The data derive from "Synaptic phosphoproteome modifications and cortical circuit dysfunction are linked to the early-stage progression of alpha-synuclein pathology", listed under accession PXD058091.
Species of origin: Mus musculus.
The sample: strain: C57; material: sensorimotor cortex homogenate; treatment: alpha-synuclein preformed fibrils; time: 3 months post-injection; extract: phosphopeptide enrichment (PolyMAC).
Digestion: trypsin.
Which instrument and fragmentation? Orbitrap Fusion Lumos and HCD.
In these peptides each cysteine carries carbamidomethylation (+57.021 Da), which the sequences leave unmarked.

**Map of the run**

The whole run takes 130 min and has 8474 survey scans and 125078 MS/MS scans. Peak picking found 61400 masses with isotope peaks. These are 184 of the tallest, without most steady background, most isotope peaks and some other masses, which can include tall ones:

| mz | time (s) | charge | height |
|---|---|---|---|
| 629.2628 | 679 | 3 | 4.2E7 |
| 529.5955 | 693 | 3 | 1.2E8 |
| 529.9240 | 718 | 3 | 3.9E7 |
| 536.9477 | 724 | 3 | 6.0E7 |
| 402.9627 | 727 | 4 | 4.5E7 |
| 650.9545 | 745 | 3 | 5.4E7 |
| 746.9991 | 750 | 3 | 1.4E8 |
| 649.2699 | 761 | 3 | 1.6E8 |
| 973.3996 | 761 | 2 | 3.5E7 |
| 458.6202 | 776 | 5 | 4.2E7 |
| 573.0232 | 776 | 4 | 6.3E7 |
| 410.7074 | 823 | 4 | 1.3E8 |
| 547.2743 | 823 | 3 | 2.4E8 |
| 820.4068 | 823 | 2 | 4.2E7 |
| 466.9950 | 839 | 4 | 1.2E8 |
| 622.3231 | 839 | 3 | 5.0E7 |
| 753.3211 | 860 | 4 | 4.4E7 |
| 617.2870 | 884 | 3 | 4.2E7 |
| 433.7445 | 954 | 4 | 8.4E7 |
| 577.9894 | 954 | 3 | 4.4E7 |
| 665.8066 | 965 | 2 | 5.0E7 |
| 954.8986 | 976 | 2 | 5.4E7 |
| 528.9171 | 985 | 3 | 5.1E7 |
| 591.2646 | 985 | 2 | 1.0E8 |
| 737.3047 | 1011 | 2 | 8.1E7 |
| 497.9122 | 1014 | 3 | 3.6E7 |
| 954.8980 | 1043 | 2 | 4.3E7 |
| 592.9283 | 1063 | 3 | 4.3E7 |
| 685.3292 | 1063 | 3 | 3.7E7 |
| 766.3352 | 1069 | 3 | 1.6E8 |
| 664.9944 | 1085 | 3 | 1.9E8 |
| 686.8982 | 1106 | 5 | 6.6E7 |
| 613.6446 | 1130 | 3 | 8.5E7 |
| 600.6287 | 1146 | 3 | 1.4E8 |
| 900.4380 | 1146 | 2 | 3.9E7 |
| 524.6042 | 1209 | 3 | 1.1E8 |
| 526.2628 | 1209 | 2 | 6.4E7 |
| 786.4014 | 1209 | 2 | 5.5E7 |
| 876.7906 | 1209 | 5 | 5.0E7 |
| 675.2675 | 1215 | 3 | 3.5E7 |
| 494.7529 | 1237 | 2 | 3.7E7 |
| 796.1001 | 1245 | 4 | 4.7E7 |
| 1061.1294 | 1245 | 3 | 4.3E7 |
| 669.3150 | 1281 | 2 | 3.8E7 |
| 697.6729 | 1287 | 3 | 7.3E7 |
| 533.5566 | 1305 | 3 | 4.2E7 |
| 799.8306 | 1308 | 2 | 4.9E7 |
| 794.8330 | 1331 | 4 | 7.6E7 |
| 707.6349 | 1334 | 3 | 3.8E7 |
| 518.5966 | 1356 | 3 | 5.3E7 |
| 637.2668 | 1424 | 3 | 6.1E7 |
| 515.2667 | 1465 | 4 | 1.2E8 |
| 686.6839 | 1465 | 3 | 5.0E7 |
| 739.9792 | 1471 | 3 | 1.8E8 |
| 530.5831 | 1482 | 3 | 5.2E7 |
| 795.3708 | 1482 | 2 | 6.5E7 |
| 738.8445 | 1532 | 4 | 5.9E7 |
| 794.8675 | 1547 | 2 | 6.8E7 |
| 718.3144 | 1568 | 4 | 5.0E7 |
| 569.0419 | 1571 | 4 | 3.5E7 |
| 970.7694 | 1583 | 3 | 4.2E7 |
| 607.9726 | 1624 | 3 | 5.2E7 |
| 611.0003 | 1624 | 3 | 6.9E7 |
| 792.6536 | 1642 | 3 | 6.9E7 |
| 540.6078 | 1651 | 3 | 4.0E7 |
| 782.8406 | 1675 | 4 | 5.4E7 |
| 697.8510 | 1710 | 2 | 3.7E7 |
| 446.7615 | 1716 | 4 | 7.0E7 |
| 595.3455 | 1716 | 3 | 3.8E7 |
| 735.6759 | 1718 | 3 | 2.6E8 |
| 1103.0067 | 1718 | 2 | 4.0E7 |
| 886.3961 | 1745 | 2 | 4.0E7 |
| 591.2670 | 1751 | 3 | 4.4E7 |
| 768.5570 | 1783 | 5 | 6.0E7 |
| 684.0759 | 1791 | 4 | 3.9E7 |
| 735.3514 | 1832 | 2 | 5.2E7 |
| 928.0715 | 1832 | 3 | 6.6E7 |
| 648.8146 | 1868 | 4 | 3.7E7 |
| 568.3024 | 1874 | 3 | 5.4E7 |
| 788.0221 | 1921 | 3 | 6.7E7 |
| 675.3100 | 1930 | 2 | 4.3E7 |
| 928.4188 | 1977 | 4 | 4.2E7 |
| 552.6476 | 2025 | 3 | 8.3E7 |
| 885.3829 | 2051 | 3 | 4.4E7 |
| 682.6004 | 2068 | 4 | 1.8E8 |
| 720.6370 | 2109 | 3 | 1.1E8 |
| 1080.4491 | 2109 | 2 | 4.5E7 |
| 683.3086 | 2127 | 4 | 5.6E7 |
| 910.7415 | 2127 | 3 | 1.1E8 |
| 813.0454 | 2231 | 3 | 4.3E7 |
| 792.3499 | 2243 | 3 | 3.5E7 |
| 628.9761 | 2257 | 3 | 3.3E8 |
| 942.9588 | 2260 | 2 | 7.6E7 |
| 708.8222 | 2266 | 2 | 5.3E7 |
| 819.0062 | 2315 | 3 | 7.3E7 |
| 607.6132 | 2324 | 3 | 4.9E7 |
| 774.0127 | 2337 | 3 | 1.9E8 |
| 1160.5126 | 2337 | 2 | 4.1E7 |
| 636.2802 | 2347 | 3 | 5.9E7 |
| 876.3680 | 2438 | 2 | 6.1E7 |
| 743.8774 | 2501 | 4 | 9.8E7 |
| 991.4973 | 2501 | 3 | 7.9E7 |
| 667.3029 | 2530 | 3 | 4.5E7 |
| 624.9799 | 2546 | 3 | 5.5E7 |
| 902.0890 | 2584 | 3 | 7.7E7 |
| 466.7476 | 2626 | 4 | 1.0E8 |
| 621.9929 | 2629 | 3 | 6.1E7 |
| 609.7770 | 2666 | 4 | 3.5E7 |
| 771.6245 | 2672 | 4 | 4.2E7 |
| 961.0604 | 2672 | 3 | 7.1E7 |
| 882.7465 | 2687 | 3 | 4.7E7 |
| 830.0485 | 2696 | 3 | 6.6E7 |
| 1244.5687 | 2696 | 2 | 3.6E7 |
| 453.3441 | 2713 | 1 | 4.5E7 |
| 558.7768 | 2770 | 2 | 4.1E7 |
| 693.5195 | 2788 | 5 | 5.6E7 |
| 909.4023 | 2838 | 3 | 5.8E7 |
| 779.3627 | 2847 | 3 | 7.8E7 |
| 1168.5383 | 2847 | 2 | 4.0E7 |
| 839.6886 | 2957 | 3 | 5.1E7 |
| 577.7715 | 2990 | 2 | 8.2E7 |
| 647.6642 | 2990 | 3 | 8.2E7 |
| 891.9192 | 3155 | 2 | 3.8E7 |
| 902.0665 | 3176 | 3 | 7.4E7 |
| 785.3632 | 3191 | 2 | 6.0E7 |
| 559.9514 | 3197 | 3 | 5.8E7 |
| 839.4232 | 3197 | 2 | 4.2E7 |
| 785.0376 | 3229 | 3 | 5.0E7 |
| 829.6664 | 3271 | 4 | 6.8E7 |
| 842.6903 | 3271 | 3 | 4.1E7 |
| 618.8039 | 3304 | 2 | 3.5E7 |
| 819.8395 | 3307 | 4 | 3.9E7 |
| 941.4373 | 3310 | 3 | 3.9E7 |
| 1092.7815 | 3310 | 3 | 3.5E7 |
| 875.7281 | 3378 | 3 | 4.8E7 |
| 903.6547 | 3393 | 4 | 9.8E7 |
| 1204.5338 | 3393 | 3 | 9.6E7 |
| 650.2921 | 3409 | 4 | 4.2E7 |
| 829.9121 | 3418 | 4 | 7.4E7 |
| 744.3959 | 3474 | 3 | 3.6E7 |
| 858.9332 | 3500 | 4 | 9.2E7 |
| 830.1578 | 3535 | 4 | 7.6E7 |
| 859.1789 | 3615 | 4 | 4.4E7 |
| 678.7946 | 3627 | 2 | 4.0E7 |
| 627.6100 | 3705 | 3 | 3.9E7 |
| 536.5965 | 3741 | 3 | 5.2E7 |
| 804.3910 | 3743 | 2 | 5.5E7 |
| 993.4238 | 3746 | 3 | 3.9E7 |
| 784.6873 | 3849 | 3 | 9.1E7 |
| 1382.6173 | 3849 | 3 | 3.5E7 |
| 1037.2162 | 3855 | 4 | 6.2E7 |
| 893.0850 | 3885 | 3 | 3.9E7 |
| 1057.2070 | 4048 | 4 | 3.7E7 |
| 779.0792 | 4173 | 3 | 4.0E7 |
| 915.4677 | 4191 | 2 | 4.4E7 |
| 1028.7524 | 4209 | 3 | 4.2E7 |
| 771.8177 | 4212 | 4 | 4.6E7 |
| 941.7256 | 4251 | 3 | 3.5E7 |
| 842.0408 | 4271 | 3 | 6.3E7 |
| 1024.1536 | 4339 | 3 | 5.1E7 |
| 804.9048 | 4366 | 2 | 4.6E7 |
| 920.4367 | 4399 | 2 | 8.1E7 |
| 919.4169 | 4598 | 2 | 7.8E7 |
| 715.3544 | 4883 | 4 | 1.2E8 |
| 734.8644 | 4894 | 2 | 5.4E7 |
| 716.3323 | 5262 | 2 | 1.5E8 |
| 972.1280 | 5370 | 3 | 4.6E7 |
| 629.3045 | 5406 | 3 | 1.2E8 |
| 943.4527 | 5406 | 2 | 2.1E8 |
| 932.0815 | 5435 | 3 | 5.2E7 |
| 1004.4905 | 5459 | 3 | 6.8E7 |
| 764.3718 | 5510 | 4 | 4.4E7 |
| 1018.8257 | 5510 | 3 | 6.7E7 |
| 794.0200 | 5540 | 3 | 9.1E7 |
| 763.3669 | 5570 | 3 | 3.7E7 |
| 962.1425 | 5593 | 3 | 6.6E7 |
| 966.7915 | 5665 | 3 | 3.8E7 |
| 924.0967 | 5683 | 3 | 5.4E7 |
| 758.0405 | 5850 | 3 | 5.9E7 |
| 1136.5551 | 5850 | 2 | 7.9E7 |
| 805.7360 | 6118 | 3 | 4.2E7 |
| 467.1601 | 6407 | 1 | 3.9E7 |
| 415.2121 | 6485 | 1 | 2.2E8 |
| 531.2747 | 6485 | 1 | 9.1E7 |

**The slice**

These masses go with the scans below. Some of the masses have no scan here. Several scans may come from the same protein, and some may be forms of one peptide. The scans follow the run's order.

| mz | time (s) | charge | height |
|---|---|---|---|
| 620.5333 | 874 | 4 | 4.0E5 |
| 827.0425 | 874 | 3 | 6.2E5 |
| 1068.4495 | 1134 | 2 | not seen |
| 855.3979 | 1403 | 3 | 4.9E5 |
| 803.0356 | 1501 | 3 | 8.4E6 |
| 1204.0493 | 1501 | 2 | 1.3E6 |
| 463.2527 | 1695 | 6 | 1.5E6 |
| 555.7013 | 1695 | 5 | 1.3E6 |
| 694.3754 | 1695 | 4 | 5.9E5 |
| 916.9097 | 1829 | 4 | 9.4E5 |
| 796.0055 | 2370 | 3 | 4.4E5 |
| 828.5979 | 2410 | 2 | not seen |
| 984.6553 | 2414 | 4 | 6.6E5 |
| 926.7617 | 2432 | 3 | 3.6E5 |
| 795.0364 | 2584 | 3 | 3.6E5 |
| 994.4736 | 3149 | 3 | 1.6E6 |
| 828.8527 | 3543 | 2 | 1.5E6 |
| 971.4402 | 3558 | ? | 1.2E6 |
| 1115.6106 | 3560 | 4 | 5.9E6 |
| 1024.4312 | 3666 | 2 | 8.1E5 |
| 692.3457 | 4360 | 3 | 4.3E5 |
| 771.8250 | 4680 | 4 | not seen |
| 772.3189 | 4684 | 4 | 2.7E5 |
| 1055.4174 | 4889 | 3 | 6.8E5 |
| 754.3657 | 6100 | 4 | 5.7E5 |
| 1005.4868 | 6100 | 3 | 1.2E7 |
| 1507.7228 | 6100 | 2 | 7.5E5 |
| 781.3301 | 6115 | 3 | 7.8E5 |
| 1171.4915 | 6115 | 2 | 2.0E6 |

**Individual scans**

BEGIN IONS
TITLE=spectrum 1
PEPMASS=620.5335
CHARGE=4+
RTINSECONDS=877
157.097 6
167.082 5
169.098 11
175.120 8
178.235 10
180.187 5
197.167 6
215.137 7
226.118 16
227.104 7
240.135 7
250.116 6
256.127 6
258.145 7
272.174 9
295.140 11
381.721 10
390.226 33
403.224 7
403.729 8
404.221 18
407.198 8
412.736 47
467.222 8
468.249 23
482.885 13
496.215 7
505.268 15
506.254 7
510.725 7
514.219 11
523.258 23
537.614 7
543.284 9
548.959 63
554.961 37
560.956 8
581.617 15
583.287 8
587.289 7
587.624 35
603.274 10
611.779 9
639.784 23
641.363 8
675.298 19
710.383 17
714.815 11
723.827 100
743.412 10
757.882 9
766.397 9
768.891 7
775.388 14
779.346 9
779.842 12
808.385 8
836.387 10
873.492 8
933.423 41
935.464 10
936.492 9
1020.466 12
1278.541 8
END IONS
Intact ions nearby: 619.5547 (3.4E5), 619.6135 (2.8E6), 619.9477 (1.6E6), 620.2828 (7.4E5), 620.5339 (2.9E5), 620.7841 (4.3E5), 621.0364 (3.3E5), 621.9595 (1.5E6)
Annotated peaks: y4 (505.268); y4+++ (169.098); y7 +SED (836.387); y8 +P (933.423); y8++ (467.222); y9 +S (1020.466); y9++ (510.725); y12 +SGN (1278.541); y12++ (639.784); y13++ +A (675.298); y14++ +P (723.827); y14+++ (482.885); b7 (641.363); y5-NH3 (603.274); y14-H2O++ (714.815); y15-NH3++ (779.346); b8-H3PO4 (710.383); b9-H3PO4++ (404.221); b10-H3PO4++ (468.249); internal PAS (256.127); y15-NH3++ 13C (779.842)
Leading candidate: KLAAGAES[Phospho]PQPASGNSPSEDDRSK, probable

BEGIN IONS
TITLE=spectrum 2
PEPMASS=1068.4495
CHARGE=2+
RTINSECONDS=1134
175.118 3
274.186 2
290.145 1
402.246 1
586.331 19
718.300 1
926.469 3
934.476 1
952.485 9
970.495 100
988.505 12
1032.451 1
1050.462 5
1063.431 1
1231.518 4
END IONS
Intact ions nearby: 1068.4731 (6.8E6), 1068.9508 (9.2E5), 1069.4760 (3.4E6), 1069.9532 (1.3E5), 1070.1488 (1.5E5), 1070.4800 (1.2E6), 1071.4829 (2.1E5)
Annotated peaks: y1 +R (175.118); y2 +D (290.145); y6 (718.300); y10 (1063.431); y12 +PA (1231.518)
Leading candidate: LAAGAES[Phospho]PQPASGNSPSEDDR, probable

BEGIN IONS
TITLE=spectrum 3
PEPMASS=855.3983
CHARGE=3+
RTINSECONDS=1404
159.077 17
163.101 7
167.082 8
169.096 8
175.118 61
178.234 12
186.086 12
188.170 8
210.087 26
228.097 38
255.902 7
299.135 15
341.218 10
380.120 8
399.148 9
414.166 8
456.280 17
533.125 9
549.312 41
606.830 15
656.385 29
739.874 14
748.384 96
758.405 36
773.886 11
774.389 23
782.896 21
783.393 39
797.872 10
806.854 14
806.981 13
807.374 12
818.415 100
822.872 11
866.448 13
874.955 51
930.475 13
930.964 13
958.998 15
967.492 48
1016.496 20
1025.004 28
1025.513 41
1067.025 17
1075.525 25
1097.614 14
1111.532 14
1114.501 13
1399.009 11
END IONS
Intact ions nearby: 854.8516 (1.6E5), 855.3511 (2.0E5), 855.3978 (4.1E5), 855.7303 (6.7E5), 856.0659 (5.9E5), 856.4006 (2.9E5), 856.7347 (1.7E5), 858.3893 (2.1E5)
Annotated peaks: y1 +R (175.118); y6 (656.385); y8++ +VR (456.280); y10 +GE (1097.614); y10++ (549.312); y11++ +N[Deamidated] (606.830); y14++ +PGE (748.384); b2 +AS (159.077); y14-NH3++ (739.874); y15-H2O++ (782.896); y15-NH3++ (783.393); y16-H2O++ (818.415); y17-H2O++ (874.955); y19-H2O++ (967.492); y20-H2O++ (1025.004); y21-H3PO4++ (1075.525); b3-H2O (228.097); b4-H2O (299.135); internal GQ (186.086); internal PGEN[Deamidated] (399.148); y20-H2O++ 13C (1025.513)
Leading candidate: ASSAT[Phospho]DGQLASPGEN[Deamidated]GEVRPGQAKR, favoured

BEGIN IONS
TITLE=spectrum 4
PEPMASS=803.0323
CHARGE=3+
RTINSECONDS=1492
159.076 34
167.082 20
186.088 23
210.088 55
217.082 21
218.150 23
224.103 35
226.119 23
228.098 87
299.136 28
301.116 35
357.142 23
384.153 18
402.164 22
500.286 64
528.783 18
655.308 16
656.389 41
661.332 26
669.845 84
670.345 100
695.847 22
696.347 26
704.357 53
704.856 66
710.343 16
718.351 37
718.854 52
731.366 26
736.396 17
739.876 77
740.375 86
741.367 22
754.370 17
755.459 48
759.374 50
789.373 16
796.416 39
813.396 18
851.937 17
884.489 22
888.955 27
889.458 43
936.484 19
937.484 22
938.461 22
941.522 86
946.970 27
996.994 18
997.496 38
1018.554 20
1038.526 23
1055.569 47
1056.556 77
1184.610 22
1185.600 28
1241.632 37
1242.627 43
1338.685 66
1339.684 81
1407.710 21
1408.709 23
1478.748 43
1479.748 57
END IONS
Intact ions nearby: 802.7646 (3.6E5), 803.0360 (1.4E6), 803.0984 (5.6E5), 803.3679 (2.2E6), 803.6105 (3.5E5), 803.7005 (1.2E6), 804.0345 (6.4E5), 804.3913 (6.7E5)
Annotated peaks: y2 +AK (218.150); y5 +PGQ (500.286); y6 +R (656.389); y7 +V (755.459); y9 +GE (941.522); y10 +N (1055.569); y11 +E (1184.610); y12 +G (1241.632); y13 +P (1338.685); y13++ (669.845); b2 +AS (159.076); y13-NH3++ (661.332); y14-H3PO4 (1407.710); y14-H3PO4++ (704.357); y15-H3PO4 (1478.748); y15-H3PO4++ (739.876); y16-H3PO4++ (796.416); y18-H3PO4++ (888.955); y20-H3PO4++ (996.994); b3-H2O (228.098); b4-H2O (299.136); internal GQ (186.088); internal TD (217.082); internal DGQ (301.116); internal TDGQ (402.164); y13++ 13C (670.345); y14-H3PO4++ 13C (704.856); y15-H3PO4++ 13C (740.375); y18-H3PO4++ 13C (889.458); y20-H3PO4++ 13C (997.496); y12 13C (1242.627); y13 13C (1339.684); y14-H3PO4 13C (1408.709); y15-H3PO4 13C (1479.748)
Leading candidate: ASSATDGQLAS[Phospho]PGENGEVRPGQAK, secure

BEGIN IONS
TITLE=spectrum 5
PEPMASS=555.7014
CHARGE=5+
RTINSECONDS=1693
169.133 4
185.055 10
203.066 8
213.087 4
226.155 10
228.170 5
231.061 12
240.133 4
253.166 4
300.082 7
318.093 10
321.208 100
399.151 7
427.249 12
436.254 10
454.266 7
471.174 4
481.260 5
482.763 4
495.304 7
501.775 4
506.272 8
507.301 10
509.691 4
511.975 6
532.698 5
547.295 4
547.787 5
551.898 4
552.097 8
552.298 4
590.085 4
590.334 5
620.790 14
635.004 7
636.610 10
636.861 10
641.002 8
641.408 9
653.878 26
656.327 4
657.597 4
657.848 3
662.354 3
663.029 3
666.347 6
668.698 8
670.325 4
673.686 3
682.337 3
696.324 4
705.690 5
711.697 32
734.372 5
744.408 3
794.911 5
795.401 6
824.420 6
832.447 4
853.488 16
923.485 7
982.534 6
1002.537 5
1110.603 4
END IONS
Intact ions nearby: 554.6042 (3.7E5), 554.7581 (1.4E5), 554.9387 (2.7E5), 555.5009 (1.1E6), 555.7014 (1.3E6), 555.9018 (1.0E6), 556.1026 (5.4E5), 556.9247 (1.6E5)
Annotated peaks: y5 (641.408); y5++ (321.208); y7 +PD (853.488); y7++ (427.249); y8 +E (982.534); y11++ +PVK (653.878); y11+++ (436.254); y13+++ +VK (511.975); y17++ (1002.537); y17+++ (668.698); b2 +DD (231.061); b3 +S (318.093); b11++ (620.790); b12++ +V (670.325); b13++ +K (734.372); b17+++ (641.002); b19+++ +PD (711.697); y8-H2O++ (482.763); b3-H2O (300.082); b4-H2O (399.151); a2 (203.066); precursor-H2O^5 (551.898); precursor-NH3^5 (552.097); internal PD (213.087); internal KP (226.155); internal VK (228.170); internal PVKE (454.266); internal PEED (471.174); internal IRPQ (495.304); internal PVKEPD (666.347); internal PKPEED (696.324); precursor-NH3^5 13C (552.298)
Leading candidate: DDSVKPKPEEDVKPVKEPDIRPQK via the M+1 peak, probable

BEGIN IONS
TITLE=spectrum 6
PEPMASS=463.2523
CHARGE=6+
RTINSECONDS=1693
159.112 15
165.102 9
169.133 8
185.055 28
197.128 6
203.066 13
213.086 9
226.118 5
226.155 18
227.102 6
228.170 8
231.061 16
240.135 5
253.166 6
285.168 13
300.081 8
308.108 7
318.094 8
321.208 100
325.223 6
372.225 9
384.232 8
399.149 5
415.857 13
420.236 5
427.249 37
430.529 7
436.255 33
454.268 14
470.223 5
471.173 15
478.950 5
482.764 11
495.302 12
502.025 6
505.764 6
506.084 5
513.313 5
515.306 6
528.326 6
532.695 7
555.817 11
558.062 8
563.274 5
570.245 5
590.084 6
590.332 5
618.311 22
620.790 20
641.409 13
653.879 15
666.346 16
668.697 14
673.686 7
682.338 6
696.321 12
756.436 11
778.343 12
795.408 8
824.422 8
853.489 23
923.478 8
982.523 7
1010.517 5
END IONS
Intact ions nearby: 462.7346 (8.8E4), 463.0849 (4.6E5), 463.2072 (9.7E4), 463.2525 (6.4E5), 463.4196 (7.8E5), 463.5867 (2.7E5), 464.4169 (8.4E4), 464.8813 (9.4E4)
Annotated peaks: y3 +PQK (372.225); y4 +R (528.326); y5 +I (641.409); y5++ (321.208); y6 +D (756.436); y7 +P (853.489); y7++ (427.249); y7+++ (285.168); y9++ +KE (555.817); y11++ +PV (653.879); y11+++ (436.255); y12+++ +K (478.950); y17+++ (668.697); b2 +DD (231.061); b3 +S (318.094); b10++ (563.274); b11++ +D (620.790); y8-H2O++ (482.764); b3-H2O (300.081); b4-H2O (399.149); a2 (203.066); internal PV-CO (169.133); internal PV (197.128); internal PD (213.086); internal PQ (226.118); internal KP (226.155); internal PE (227.102); internal VK (228.170); internal VKP (325.223); internal PVKE (454.268); internal KEPD (470.223); internal PEED (471.173); internal IRPQ (495.302); internal PEEDV (570.245); internal PVKEPD (666.346); internal PKPEED (696.321)
Leading candidate: DDSVKPKPEEDVKPVKEPDIRPQK via the M+1 peak, probable

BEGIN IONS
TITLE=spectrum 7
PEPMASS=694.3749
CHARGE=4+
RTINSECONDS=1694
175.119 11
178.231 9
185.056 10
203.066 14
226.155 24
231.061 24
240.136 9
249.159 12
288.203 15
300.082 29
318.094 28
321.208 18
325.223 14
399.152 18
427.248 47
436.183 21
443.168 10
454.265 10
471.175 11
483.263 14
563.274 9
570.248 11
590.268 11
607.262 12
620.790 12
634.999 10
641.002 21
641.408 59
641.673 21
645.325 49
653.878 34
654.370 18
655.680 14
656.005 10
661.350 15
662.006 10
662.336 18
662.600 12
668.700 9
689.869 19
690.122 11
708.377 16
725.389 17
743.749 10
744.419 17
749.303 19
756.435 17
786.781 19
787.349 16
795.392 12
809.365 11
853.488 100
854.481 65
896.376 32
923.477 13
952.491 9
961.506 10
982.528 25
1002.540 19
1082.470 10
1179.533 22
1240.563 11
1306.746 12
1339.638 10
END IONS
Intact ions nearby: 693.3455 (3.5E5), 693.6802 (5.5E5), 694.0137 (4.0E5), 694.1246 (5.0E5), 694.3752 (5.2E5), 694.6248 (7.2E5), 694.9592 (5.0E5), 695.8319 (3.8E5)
Annotated peaks: y5 (641.408); y5++ (321.208); y6 +D (756.435); y7 +P (853.488); y7++ (427.248); y8 +E (982.528); y11 +PVK (1306.746); y11++ (653.878); y17++ (1002.540); y17+++ (668.700); y19+++ +PK (743.749); b2 +DD (231.061); b3 +S (318.094); b10++ (563.274); b11 +D (1240.563); b11++ (620.790); b12 +V (1339.638); b17+++ (641.002); b3-H2O (300.082); b4-H2O (399.152); b17-NH3++ (952.491); a2 (203.066); precursor-NH3++++ (689.869); internal KP (226.155); internal VKP (325.223); internal PVKE (454.265); internal PEED (471.175); precursor-NH3++++ 13C (690.122)
Leading candidate: DDSVKPKPEEDVKPVKEPDIRPQK via the M+1 peak, probable

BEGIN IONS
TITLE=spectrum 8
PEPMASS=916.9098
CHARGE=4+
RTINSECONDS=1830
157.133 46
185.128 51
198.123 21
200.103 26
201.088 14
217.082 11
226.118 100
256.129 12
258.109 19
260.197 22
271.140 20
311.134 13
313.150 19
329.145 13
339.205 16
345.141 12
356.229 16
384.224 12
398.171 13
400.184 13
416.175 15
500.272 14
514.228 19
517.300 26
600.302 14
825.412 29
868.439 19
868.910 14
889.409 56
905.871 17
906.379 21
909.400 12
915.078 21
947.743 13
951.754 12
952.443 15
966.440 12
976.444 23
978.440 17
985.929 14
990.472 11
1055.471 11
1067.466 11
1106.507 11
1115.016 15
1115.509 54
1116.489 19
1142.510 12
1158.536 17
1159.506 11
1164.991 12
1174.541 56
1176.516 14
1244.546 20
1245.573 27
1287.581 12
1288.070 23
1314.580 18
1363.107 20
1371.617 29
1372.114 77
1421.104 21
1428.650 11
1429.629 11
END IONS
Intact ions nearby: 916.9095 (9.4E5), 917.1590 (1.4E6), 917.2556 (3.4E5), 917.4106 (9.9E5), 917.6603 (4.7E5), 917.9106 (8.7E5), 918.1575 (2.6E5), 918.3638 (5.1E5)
Annotated peaks: y2 +LK (260.197); y4 +QE (517.300); y7 +PCD (889.409); y8 +S (976.444); y10 +PT (1174.541); y11 +A (1245.573); y13+++ +KS[Phospho] (514.228); b2 +LA (185.128); b5 +AGA (384.224); b7 +ES (600.302); b9 +PQ (825.412); y4-NH3 (500.272); y20-H3PO4++ (1115.016); y24-H3PO4++ (1287.581); y26-H3PO4++ (1371.617); a2 (157.133); a5 (356.229); internal AAG (200.103); internal PAS (256.129); internal GAE (258.109); internal AAGA (271.140); internal SPQ (313.150); internal AGAE (329.145); internal GAES (345.141); y26-H3PO4++ 13C (1372.114)
Leading candidate: LAAGAESPQPASGNSPSEDDRSKS[Phospho]APTSPCDQELK, uncertain; or LAAGAESPQPASGNSPS[Phospho]EDDRSKSAPTSPCDQELK, outside chance; or LAAGAESPQPASGNS[Phospho]PSEDDRSKSAPTSPCDQELK, outside chance; or LAAGAESPQPASGNSPSEDDRS[Phospho]KSAPTSPCDQELK, outside chance

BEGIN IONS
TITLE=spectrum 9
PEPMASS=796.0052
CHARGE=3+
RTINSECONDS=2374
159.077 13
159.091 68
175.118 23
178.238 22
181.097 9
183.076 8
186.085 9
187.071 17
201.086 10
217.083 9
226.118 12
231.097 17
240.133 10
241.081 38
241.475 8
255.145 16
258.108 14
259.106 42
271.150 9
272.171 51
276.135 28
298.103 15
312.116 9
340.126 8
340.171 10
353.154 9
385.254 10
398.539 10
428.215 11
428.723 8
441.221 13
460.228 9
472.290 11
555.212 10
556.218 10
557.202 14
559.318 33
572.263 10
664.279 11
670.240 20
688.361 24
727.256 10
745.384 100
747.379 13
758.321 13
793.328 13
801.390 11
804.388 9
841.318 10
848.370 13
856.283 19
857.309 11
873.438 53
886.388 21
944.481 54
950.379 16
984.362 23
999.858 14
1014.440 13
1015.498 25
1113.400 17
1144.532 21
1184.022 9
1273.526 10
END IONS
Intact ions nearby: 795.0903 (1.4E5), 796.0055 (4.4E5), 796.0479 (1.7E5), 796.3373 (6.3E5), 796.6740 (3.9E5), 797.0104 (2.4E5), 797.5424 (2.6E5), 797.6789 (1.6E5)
Annotated peaks: y1 +R (175.118); y2 +P (272.171); y3 +L (385.254); y4 +S (472.290); y5 +S (559.318); y6 +E (688.361); y7 +G (745.384); y8 +Q (873.438); y9 +A (944.481); b2 +RN (271.150); b5 +S[Phospho]TM (670.240); b6 +G (727.256); b8 +EQ (984.362); b9 +E (1113.400); b9++ (557.202); y2-NH3 (255.145); y8-H2O++ (428.215); b3-H3PO4 (340.171); b4-H3PO4 (441.221); b5-H3PO4 (572.263); b7-H3PO4 (758.321); b8-H3PO4 (886.388); b15-NH3++ (841.318); internal GE-CO (159.077); internal EA-H2O (183.076); internal QG (186.085); internal GE (187.071); internal EA (201.086); internal ES (217.083); internal EQ (258.108)
Leading candidate: RNS[Phospho]TMGEQEEEAAQGESSLPR, probable; or RNST[Phospho]MGEQEEEAAQGESSLPR, outside chance

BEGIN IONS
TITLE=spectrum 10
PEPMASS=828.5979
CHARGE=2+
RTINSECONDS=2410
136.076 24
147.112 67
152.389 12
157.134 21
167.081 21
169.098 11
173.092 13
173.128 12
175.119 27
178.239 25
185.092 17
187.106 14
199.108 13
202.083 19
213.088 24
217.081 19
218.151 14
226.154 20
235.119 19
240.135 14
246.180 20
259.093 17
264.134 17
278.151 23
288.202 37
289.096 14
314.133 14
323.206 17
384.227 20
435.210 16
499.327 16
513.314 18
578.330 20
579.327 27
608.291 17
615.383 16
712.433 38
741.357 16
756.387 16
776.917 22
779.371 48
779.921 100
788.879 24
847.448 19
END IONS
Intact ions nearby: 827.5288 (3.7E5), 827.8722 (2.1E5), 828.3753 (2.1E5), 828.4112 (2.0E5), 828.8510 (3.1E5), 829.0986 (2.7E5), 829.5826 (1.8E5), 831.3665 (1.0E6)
Annotated peaks: none made
Leading candidate: unassigned

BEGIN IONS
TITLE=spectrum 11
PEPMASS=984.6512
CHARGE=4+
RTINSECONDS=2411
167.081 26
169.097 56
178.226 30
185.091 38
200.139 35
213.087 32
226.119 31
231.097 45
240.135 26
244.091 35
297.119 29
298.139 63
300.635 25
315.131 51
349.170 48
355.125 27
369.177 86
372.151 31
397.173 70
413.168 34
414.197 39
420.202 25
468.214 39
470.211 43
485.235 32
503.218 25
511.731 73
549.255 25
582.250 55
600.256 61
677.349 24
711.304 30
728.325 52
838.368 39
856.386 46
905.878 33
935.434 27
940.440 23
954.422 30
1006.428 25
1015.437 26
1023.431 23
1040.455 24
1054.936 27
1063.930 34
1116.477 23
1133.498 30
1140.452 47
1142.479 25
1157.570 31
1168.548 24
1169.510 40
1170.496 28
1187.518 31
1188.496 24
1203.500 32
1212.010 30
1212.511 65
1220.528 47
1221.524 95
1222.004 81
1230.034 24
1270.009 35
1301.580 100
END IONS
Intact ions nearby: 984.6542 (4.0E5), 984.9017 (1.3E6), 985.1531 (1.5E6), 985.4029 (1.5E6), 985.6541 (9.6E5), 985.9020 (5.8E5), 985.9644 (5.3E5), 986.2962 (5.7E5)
Annotated peaks: y3 +KSD (349.170); y4 +A (420.202); y5 +E (549.255); y6 +K (677.349); y8 +EE (935.434); y8++ (468.214); b3 +QAD (315.131); b4 +V (414.197); b5 +A (485.235); b6 +D (600.256); b7 +Q (728.325); b8 +Q (856.386); b11 +TTE (1187.518); y10-H3PO4 (1133.498); y12-H3PO4 (1301.580); y19-H3PO4++ (1063.930); b3-H2O (297.119); b4-NH3 (397.173); b6-H2O (582.250); b7-NH3 (711.304); b8-H2O (838.368); b10-H2O (1040.455); b11-H2O (1169.510); b11-NH3 (1170.496); internal PAE (298.139); internal DQQ (372.151)
Leading candidate: QADVADQQTTELPAENGETENQS[Phospho]PAS[Phospho]EEEKEAKSD, favoured; or QADVADQQTTELPAENGET[Phospho]ENQSPAS[Phospho]EEEKEAKSD, outside chance

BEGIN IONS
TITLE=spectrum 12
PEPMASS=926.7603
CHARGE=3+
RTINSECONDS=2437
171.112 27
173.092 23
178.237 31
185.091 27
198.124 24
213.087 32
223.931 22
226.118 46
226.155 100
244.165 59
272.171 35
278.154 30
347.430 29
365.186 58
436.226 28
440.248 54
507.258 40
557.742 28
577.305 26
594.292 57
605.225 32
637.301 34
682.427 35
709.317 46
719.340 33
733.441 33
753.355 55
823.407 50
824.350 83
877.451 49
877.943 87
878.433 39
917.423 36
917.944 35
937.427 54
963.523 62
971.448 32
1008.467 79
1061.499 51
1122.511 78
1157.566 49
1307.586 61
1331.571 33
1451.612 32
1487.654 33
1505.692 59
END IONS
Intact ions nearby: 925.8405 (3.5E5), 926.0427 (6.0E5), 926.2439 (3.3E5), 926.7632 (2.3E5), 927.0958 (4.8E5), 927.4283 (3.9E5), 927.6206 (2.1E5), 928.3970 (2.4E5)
Annotated peaks: y2 +MK (278.154); y3 +S (365.186); y4 +A (436.226); y5 +A (507.258); y6 +S (594.292); y7 +D (709.317); y8 +D (824.350); y9 +L (937.427); y10 +A (1008.467); y11 +N (1122.511); y13 +GQ (1307.586); y15 +PT (1505.692); y15++ (753.355); b6 (682.427); b9 +S[Phospho]PD (1061.499); b11++ +PD (637.301); y15-H2O (1487.654); b4-NH3 (440.248); b9-H3PO4 (963.523); internal PD-CO (185.091); internal PD (213.087); internal PK (226.155)
Leading candidate: KLTNPKS[Phospho]PDPDPTGQNALDDSAASMK, secure

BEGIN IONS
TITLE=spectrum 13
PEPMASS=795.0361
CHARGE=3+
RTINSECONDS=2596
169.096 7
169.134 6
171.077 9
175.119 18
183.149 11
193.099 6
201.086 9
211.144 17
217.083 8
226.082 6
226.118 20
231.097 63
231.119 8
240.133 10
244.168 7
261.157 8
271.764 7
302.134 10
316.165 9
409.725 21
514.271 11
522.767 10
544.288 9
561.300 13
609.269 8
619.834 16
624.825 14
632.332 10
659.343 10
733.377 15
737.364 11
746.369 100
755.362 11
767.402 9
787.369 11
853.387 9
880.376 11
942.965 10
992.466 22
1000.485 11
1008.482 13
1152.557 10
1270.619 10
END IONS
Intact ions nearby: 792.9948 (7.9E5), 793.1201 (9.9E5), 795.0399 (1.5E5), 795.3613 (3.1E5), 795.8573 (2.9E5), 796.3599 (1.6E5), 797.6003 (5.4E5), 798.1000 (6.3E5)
Annotated peaks: y2 +NK (261.157); y5 +SNV (561.300); y6 +A (632.332); y7 +T (733.377); y10 +SST (1008.482); y12 +GS (1152.557); b2 +LP (211.144); b8-H3PO4 (767.402); a2 (183.149)
Leading candidate: LPVSVDSS[Phospho]PPTAGSSSTTASNVNK, uncertain; or LPVSVDS[Phospho]SPPTAGSSSTTASNVNK, outside chance; or LPVS[Phospho]VDSSPPTAGSSSTTASNVNK, outside chance; or LPVSVDSSPPT[Phospho]AGSSSTTASNVNK, outside chance

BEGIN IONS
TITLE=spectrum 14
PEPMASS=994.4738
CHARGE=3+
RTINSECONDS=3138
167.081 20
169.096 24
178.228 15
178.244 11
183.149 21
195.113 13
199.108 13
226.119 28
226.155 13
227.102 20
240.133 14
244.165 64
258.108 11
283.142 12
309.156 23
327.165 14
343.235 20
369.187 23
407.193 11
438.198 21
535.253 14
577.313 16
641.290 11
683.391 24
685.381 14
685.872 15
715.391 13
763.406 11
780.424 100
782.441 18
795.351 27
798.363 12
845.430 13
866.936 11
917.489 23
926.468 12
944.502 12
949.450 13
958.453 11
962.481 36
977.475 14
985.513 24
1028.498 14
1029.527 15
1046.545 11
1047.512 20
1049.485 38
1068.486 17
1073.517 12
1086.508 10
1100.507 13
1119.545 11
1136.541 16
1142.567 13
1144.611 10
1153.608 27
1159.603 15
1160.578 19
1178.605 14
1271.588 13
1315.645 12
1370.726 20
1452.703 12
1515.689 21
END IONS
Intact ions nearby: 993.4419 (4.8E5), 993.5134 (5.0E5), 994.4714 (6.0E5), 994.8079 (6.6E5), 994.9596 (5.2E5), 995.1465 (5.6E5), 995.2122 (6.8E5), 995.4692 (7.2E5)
Annotated peaks: y3 +PVK (343.235); y7 (780.424); y8 +H (917.489); y9 +E (1046.545); y10 +L (1159.603); y12++ +PI (685.381); b6 (715.391); y7-NH3 (763.406); y9-H2O (1028.498); y10-NH3 (1142.567); b8-NH3 (926.468); internal PPEN (438.198); internal PPENP (535.253)
Leading candidate: KKTEEVEVES[Phospho]EEDPILEHPPENPVK, favoured; or KKT[Phospho]EEVEVESEEDPILEHPPENPVK, outside chance

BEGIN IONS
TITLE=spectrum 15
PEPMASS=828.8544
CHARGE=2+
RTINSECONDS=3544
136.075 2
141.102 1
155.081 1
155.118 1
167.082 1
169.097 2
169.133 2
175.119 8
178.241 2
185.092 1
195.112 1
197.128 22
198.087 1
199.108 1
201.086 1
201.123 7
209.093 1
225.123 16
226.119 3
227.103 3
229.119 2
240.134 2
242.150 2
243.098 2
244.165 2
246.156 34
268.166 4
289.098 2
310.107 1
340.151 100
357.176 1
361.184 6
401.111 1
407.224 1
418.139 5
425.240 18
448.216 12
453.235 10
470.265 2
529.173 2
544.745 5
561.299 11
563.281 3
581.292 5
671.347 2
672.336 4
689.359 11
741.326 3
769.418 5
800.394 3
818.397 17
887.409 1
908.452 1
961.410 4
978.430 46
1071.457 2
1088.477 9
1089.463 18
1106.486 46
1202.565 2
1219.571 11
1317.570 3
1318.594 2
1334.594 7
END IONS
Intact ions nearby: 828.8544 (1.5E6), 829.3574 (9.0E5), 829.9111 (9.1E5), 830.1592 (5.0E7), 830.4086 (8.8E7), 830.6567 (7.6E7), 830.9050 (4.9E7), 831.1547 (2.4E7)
Annotated peaks: y1 +R (175.119); y2 +A (246.156); y3 +D (361.184); y4 +S (448.216); y5 +L (561.299); y6 +Q (689.359); y7 +E (818.397); y8 +C (978.430); y9 +Q (1106.486); y10 +I (1219.571); y11 +D (1334.594); y6-H2O (671.347); y6-NH3 (672.336); y7-H2O (800.394); y8-NH3 (961.410); y9-H2O (1088.477); y9-NH3 (1089.463); y9-H2O++ (544.745); y11-NH3 (1317.570); b2-H3PO4 (225.123); b3-H3PO4 (340.151); b4-H3PO4 (453.235); b5-H3PO4 (581.292); b6-H3PO4 (741.326); internal LS (201.123); internal LD (229.119); internal IQ (242.150); internal QC (289.098); internal DIQ (357.176); internal QCE (418.139)
Leading candidate: [Acetyl]-S[Phospho]LDIQCEQLSDAR, secure

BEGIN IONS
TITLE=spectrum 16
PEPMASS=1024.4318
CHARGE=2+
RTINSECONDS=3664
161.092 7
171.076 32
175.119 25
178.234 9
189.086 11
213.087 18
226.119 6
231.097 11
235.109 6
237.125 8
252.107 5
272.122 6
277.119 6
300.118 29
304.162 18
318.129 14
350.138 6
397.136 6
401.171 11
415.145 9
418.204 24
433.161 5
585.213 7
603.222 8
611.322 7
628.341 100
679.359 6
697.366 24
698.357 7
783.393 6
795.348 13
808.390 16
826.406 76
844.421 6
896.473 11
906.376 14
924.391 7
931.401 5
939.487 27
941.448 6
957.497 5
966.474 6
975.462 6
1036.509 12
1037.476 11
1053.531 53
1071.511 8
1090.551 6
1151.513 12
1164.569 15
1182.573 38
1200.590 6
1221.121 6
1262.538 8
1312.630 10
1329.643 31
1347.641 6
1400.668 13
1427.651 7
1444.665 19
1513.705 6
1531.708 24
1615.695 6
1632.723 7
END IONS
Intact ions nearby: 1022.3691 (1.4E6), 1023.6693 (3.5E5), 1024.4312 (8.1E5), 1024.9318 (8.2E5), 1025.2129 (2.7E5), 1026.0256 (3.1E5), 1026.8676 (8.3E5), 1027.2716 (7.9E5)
Annotated peaks: y1 +R (175.119); y2 +E (304.162); y3 +N (418.204); y5 +PL (628.341); y6 +S[Phospho] (795.348); y7 +E (924.391); y8 +I (1037.476); y9 +N (1151.513); b2 +ST (189.086); b3 +E (318.129); y5-NH3 (611.322); y6-H3PO4 (697.366); y7-H3PO4 (826.406); y7-H2O (906.376); y8-H3PO4 (939.487); y9-H3PO4 (1053.531); y10-H3PO4 (1182.573); y10-H2O (1262.538); y11-H3PO4 (1329.643); y12-H3PO4 (1444.665); y13-H3PO4 (1531.708); b2-H2O (171.076); b3-H2O (300.118); b4-H2O (401.171); b6-H2O (603.222); a2 (161.092); internal TE-H2O (213.087); internal TE (231.097); internal FE (277.119); internal SDF (350.138)
Leading candidate: STETSDFENIES[Phospho]PLNER, secure

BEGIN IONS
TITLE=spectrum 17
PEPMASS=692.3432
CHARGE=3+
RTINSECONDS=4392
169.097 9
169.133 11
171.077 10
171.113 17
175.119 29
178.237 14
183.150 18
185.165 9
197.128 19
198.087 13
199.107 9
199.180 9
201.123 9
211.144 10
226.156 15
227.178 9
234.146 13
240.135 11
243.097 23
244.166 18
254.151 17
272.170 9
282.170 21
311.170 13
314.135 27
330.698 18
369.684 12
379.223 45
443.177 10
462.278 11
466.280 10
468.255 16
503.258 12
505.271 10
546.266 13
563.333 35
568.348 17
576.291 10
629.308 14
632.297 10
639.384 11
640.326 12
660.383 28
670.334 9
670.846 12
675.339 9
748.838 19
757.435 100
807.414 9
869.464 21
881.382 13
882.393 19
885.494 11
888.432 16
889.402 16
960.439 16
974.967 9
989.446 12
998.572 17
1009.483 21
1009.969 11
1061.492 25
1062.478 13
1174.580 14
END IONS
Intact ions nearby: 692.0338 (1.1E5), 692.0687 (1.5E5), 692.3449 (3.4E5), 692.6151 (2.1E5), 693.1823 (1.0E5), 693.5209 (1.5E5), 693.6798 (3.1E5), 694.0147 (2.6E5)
Annotated peaks: y1 +R (175.119); y2 +P (272.170); y4 +PP (466.280); y5 +P (563.333); y5++ (282.170); y6 +P (660.383); y6++ (330.698); y7 +P (757.435); y7++ (379.223); y8 +Q (885.494); y9 +L (998.572); b2 +[Acetyl]-AE (243.097); b3 +A (314.135); b4 +E (443.177)
Leading candidate: [Acetyl]-AEAEGSS[Phospho]PLLLQPPPPPPR, favoured; or [Acetyl]-AEAEGS[Phospho]SPLLLQPPPPPPR, outside chance

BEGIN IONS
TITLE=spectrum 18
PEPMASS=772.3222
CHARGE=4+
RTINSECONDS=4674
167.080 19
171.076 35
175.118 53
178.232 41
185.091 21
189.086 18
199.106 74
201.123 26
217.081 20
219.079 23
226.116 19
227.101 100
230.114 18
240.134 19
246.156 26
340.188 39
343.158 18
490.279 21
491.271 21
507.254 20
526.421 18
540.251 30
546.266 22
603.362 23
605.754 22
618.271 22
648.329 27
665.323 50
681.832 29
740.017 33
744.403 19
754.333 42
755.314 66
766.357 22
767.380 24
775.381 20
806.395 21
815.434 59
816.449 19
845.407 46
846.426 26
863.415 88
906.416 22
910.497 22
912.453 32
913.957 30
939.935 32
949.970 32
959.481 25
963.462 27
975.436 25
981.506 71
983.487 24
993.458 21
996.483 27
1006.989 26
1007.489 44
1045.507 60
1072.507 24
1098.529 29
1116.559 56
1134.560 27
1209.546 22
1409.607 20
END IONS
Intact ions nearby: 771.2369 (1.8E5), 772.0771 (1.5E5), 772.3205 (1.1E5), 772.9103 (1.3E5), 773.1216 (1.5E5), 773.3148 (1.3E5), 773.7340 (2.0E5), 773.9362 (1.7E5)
Annotated peaks: y1 +R (175.118); y2 +A (246.156); y4 +LM (490.279); y5 +L (603.362); y7 +PD (815.434); y9++ +PS[Phospho] (540.251); b9 (906.416); b10 +S (993.458); b14 (1409.607); y9-H3PO4 (981.506); y9-H3PO4++ (491.271); b10-H2O (975.436); a2 (219.079)
Leading candidate: DMPHPLAGSSSEEAVGGDST[Phospho]PS[Phospho]PDLLMAR via the M+2 peak, uncertain; or DMPHPLAGSSSEEAVGGDS[Phospho]TPS[Phospho]PDLLMAR via the M+2 peak, outside chance; or DMPHPLAGSSS[Phospho]EEAVGGDSTPS[Phospho]PDLLMAR via the M+2 peak, outside chance; or DMPHPLAGSS[Phospho]SEEAVGGDSTPS[Phospho]PDLLMAR via the M+2 peak, outside chance

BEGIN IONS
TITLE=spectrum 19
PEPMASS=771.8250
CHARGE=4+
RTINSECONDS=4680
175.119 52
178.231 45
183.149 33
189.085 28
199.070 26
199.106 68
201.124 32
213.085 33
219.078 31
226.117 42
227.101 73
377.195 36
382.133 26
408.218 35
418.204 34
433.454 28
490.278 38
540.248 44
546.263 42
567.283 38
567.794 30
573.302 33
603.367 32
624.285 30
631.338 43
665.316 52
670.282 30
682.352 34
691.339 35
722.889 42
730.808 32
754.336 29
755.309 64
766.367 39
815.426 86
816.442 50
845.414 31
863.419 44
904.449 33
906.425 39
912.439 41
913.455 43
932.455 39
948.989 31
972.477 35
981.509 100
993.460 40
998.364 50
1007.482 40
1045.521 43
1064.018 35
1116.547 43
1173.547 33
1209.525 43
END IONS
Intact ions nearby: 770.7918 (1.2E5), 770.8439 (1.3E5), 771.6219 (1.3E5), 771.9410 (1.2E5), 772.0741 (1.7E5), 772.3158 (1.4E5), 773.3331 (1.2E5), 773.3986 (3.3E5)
Annotated peaks: y1 +R (175.119); y3 +MA (377.195); y4 +L (490.278); y5 +L (603.367); y7++ +PD (408.218); y9++ +PS[Phospho] (540.248); b9 (906.425); b10 +S (993.460); b12 +SE (1209.525); y9-H3PO4 (981.509); a2 (219.078)
Leading candidate: DMPHPLAGSSSEEAVGGDST[Phospho]PS[Phospho]PDLLMAR, uncertain; or DMPHPLAGSSSEEAVGGDS[Phospho]TPS[Phospho]PDLLMAR, outside chance; or DMPHPLAGSSS[Phospho]EEAVGGDSTPS[Phospho]PDLLMAR, outside chance; or DMPHPLAGSS[Phospho]SEEAVGGDSTPS[Phospho]PDLLMAR, outside chance

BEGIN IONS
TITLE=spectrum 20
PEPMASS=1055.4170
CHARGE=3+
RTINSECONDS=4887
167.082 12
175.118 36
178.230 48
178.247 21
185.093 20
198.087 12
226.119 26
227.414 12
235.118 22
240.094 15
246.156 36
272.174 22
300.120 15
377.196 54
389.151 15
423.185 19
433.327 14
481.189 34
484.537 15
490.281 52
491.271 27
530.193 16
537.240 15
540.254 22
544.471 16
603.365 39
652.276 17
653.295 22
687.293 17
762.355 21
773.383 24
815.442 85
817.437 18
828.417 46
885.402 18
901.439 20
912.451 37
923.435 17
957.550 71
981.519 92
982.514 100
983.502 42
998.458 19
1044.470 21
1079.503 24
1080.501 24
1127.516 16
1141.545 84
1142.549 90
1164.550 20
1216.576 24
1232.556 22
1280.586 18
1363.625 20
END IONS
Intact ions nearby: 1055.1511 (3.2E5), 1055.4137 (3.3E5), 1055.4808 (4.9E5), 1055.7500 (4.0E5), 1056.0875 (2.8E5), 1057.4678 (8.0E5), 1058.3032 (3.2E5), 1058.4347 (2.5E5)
Annotated peaks: y1 +R (175.118); y2 +A (246.156); y3 +M (377.196); y4 +L (490.281); y5 +L (603.365); y7 +PD (815.442); y9 +PS[Phospho] (1079.503); y9++ (540.254); b4 (481.189); b7 +PLA (762.355); y9-H3PO4 (981.519); y9-H3PO4++ (491.271); y9-H3PO4 13C (982.514); y9 13C (1080.501)
Leading candidate: DMPHPLAGS[Phospho]SSEEAVGGDST[Phospho]PS[Phospho]PDLLMAR, outside chance; or DMPHPLAGSS[Phospho]SEEAVGGDST[Phospho]PS[Phospho]PDLLMAR, outside chance; or DMPHPLAGSSS[Phospho]EEAVGGDST[Phospho]PS[Phospho]PDLLMAR, outside chance; or DMPHPLAGS[Phospho]SSEEAVGGDS[Phospho]TPS[Phospho]PDLLMAR, outside chance

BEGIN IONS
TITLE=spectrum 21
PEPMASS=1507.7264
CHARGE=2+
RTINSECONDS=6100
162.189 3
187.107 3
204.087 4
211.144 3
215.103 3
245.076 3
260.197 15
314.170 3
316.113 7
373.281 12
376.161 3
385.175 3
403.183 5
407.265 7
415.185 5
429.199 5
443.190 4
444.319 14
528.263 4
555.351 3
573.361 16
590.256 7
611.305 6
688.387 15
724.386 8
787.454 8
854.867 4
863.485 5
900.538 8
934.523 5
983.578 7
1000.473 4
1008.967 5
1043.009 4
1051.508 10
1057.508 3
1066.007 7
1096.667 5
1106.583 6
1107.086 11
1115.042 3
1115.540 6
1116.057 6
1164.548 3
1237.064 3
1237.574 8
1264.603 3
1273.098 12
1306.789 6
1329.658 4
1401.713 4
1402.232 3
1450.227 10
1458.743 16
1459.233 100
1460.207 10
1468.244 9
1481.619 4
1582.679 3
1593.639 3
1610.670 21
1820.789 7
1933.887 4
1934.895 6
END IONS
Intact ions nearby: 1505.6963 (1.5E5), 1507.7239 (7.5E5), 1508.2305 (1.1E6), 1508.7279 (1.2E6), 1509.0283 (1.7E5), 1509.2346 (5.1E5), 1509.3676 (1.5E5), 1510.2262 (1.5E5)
Annotated peaks: y2 +IK (260.197); y3 +I (373.281); y4 +A (444.319); y5 +E (573.361); y6 +D (688.387); y7 +V (787.454); y8 +L (900.538); b2 +DV (215.103); b4 +NN (443.190); b5 +F (590.256); b12 (1481.619); b13 +E (1610.670); b15 +PI (1820.789); b16 +L (1933.887); y5-H2O (555.351); y9-H3PO4 (983.578); y10-H3PO4 (1096.667); y12-H3PO4 (1306.789); y19-H3PO4++ (1106.583); b13-NH3 (1593.639); b17-H3PO4++ (1008.967); b19-H3PO4++ (1115.042); b21-H3PO4++ (1237.064); a2 (187.107); a13 (1582.679); precursor-H3PO4++ (1458.743); internal PI (211.144); internal DE (245.076); internal EAI (314.170); internal DEA (316.113); internal NNF (376.161); internal VDEA (415.185); internal DEAI (429.199); y19-H3PO4++ 13C (1107.086); b19-H3PO4++ 13C (1115.540); b21-H3PO4++ 13C (1237.574); b16 13C (1934.895)
Leading candidate: DVNNFDQDFTREEPILT[Phospho]LVDEAIIK, secure

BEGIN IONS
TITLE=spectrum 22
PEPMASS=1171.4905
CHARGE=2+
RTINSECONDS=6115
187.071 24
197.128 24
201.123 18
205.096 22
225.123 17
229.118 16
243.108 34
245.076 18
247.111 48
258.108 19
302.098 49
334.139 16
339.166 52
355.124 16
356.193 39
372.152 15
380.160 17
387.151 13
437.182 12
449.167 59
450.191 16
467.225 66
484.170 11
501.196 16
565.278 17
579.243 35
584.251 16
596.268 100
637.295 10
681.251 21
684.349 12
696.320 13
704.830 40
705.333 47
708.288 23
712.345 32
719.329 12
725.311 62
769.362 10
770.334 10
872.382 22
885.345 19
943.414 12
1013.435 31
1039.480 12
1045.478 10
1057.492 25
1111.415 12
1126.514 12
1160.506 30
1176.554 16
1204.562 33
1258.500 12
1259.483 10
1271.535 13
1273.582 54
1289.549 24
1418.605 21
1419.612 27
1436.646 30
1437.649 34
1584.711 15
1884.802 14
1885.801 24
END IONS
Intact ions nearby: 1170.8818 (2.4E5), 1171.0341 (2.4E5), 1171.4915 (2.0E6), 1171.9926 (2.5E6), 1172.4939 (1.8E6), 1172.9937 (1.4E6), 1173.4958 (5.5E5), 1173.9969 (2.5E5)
Annotated peaks: y2 +MP (247.111); b2 +[Gln->pyro-Glu]-QI (225.123); b3 +N (339.166); b4 +Q (467.225); b5 +E (596.268); b6 +E (725.311); b7 +F (872.382); b9 +KG (1057.492); b10 +F (1204.562); b5-NH3 (579.243); b6-NH3 (708.288); b9-H2O (1039.480); b11-H3PO4 (1273.582); b11-H3PO4++ (637.295); b12-H3PO4 (1436.646); b16-H3PO4 (1884.802); a2 (197.128); internal GED (302.098); internal FGE (334.139); internal INQ (356.193); internal NQE (372.152); internal QEE (387.151); internal FGED (449.167); internal NQEE (501.196); b12-H3PO4 13C (1437.649); b16-H3PO4 13C (1885.801)
Leading candidate: [Gln->pyro-Glu]-QINQEEFKGFS[Phospho]YFGEDLMP, secure

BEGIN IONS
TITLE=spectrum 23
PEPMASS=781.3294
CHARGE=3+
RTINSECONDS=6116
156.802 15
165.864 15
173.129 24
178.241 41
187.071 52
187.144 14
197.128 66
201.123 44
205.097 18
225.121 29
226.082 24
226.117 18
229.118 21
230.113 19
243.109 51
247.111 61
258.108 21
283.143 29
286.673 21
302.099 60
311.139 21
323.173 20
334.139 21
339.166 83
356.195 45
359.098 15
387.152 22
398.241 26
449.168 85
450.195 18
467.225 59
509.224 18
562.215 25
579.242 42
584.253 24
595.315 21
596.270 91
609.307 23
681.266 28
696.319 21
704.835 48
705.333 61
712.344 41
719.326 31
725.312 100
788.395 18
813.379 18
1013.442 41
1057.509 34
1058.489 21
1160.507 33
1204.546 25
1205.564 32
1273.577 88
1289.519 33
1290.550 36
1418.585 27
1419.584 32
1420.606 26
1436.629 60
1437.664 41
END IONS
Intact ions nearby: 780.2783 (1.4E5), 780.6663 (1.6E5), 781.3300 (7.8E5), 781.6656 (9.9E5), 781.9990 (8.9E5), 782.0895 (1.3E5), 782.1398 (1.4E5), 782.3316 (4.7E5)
Same neutral mass as scan 22, in a different charge state and at about the same time. Shared peaks include scan 22's b2, b3, b4, b5, b6, b9, b10 and y2.
Annotated peaks: y2 +MP (247.111); b2 +[Gln->pyro-Glu]-QI (225.121); b3 +N (339.166); b4 +Q (467.225); b5 +E (596.270); b6 +E (725.312); b9 +FKG (1057.509); b10 +F (1204.546); b4-NH3 (450.195); b5-NH3 (579.242); b11-H3PO4 (1273.577); b12-H3PO4 (1436.629); a2 (197.128); internal GED (302.099); internal FGE (334.139); internal INQ (356.195); internal QEE (387.152); internal FGED (449.168)
Leading candidate: [Gln->pyro-Glu]-QINQEEFKGFS[Phospho]YFGEDLMP, probable; or [Gln->pyro-Glu]-QINQEEFKGFSY[Phospho]FGEDLMP, outside chance

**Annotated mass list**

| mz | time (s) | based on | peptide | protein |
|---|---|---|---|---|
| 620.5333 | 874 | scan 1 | KLAAGAES[Phospho]PQPASGNSPSEDDRSK | Prkce |
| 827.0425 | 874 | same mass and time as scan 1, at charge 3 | KLAAGAES[Phospho]PQPASGNSPSEDDRSK | Prkce |
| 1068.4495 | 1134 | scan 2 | LAAGAES[Phospho]PQPASGNSPSEDDR | Prkce |
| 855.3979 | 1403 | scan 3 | ASSAT[Phospho]DGQLASPGEN[Deamidated]GEVRPGQAKR (uncertain) | Prkce, if the peptide is right |
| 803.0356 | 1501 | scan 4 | ASSATDGQLAS[Phospho]PGENGEVRPGQAK | Prkce |
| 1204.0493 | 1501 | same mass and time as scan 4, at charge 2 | ASSATDGQLAS[Phospho]PGENGEVRPGQAK | Prkce |
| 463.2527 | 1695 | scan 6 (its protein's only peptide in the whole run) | DDSVKPKPEEDVKPVKEPDIRPQK via the M+1 peak | Brox (rests on one peptide) |
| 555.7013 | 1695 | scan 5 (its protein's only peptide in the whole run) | DDSVKPKPEEDVKPVKEPDIRPQK via the M+1 peak | Brox (rests on one peptide) |
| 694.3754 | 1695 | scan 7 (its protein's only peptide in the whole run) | DDSVKPKPEEDVKPVKEPDIRPQK via the M+1 peak | Brox (rests on one peptide) |
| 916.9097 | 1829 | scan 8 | LAAGAESPQPASGNSPSEDDRSKS[Phospho]APTSPCDQELK (site uncertain) | Prkce |
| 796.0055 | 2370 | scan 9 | RNS[Phospho]TMGEQEEEAAQGESSLPR (site uncertain) | Pcnx3 |
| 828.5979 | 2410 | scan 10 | unknown | - |
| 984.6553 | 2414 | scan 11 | QADVADQQTTELPAENGETENQS[Phospho]PAS[Phospho]EEEKEAKSD (site uncertain) | Hmgn1 |
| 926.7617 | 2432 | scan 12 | KLTNPKS[Phospho]PDPDPTGQNALDDSAASMK | Aftph |
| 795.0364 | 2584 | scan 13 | LPVSVDSS[Phospho]PPTAGSSSTTASNVNK (site uncertain) | Ccdc88a |
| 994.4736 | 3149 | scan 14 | KKTEEVEVES[Phospho]EEDPILEHPPENPVK (site uncertain) | Impact |
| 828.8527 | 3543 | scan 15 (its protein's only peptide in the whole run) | [Acetyl]-S[Phospho]LDIQCEQLSDAR | Rnh1 (rests on one peptide) |
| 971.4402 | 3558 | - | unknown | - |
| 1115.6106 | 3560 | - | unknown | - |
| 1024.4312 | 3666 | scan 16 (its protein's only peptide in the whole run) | STETSDFENIES[Phospho]PLNER | Usp47 (rests on one peptide) |
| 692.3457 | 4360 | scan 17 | [Acetyl]-AEAEGSS[Phospho]PLLLQPPPPPPR (site uncertain) | Tmem222 |
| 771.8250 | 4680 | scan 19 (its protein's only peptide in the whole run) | DMPHPLAGSSSEEAVGGDST[Phospho]PS[Phospho]PDLLMAR (site uncertain) | Snx30 (rests on one peptide) |
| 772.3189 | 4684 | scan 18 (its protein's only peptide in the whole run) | DMPHPLAGSSSEEAVGGDST[Phospho]PS[Phospho]PDLLMAR via the M+2 peak (site uncertain) | Snx30 (rests on one peptide) |
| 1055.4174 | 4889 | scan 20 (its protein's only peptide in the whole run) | DMPHPLAGS[Phospho]SSEEAVGGDST[Phospho]PS[Phospho]PDLLMAR (only a guess) | Snx30, if the peptide is right (rests on one peptide) |
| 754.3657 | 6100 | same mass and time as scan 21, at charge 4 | DVNNFDQDFTREEPILT[Phospho]LVDEAIIK | Prkce |
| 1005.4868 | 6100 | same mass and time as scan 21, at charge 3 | DVNNFDQDFTREEPILT[Phospho]LVDEAIIK | Prkce |
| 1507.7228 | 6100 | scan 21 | DVNNFDQDFTREEPILT[Phospho]LVDEAIIK | Prkce |
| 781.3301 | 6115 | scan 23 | [Gln->pyro-Glu]-QINQEEFKGFS[Phospho]YFGEDLMP (site uncertain) | Prkce |
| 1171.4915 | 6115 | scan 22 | [Gln->pyro-Glu]-QINQEEFKGFS[Phospho]YFGEDLMP | Prkce |

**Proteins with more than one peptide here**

- Scans 1, 2, 4, 8, 21, 22 and 23: 6 peptides of Protein kinase C epsilon type (Prkce, P16054). These scans cover residues 322-357, 378-401 and 694-737 of its 737 residues. Scan 3 may belong here too.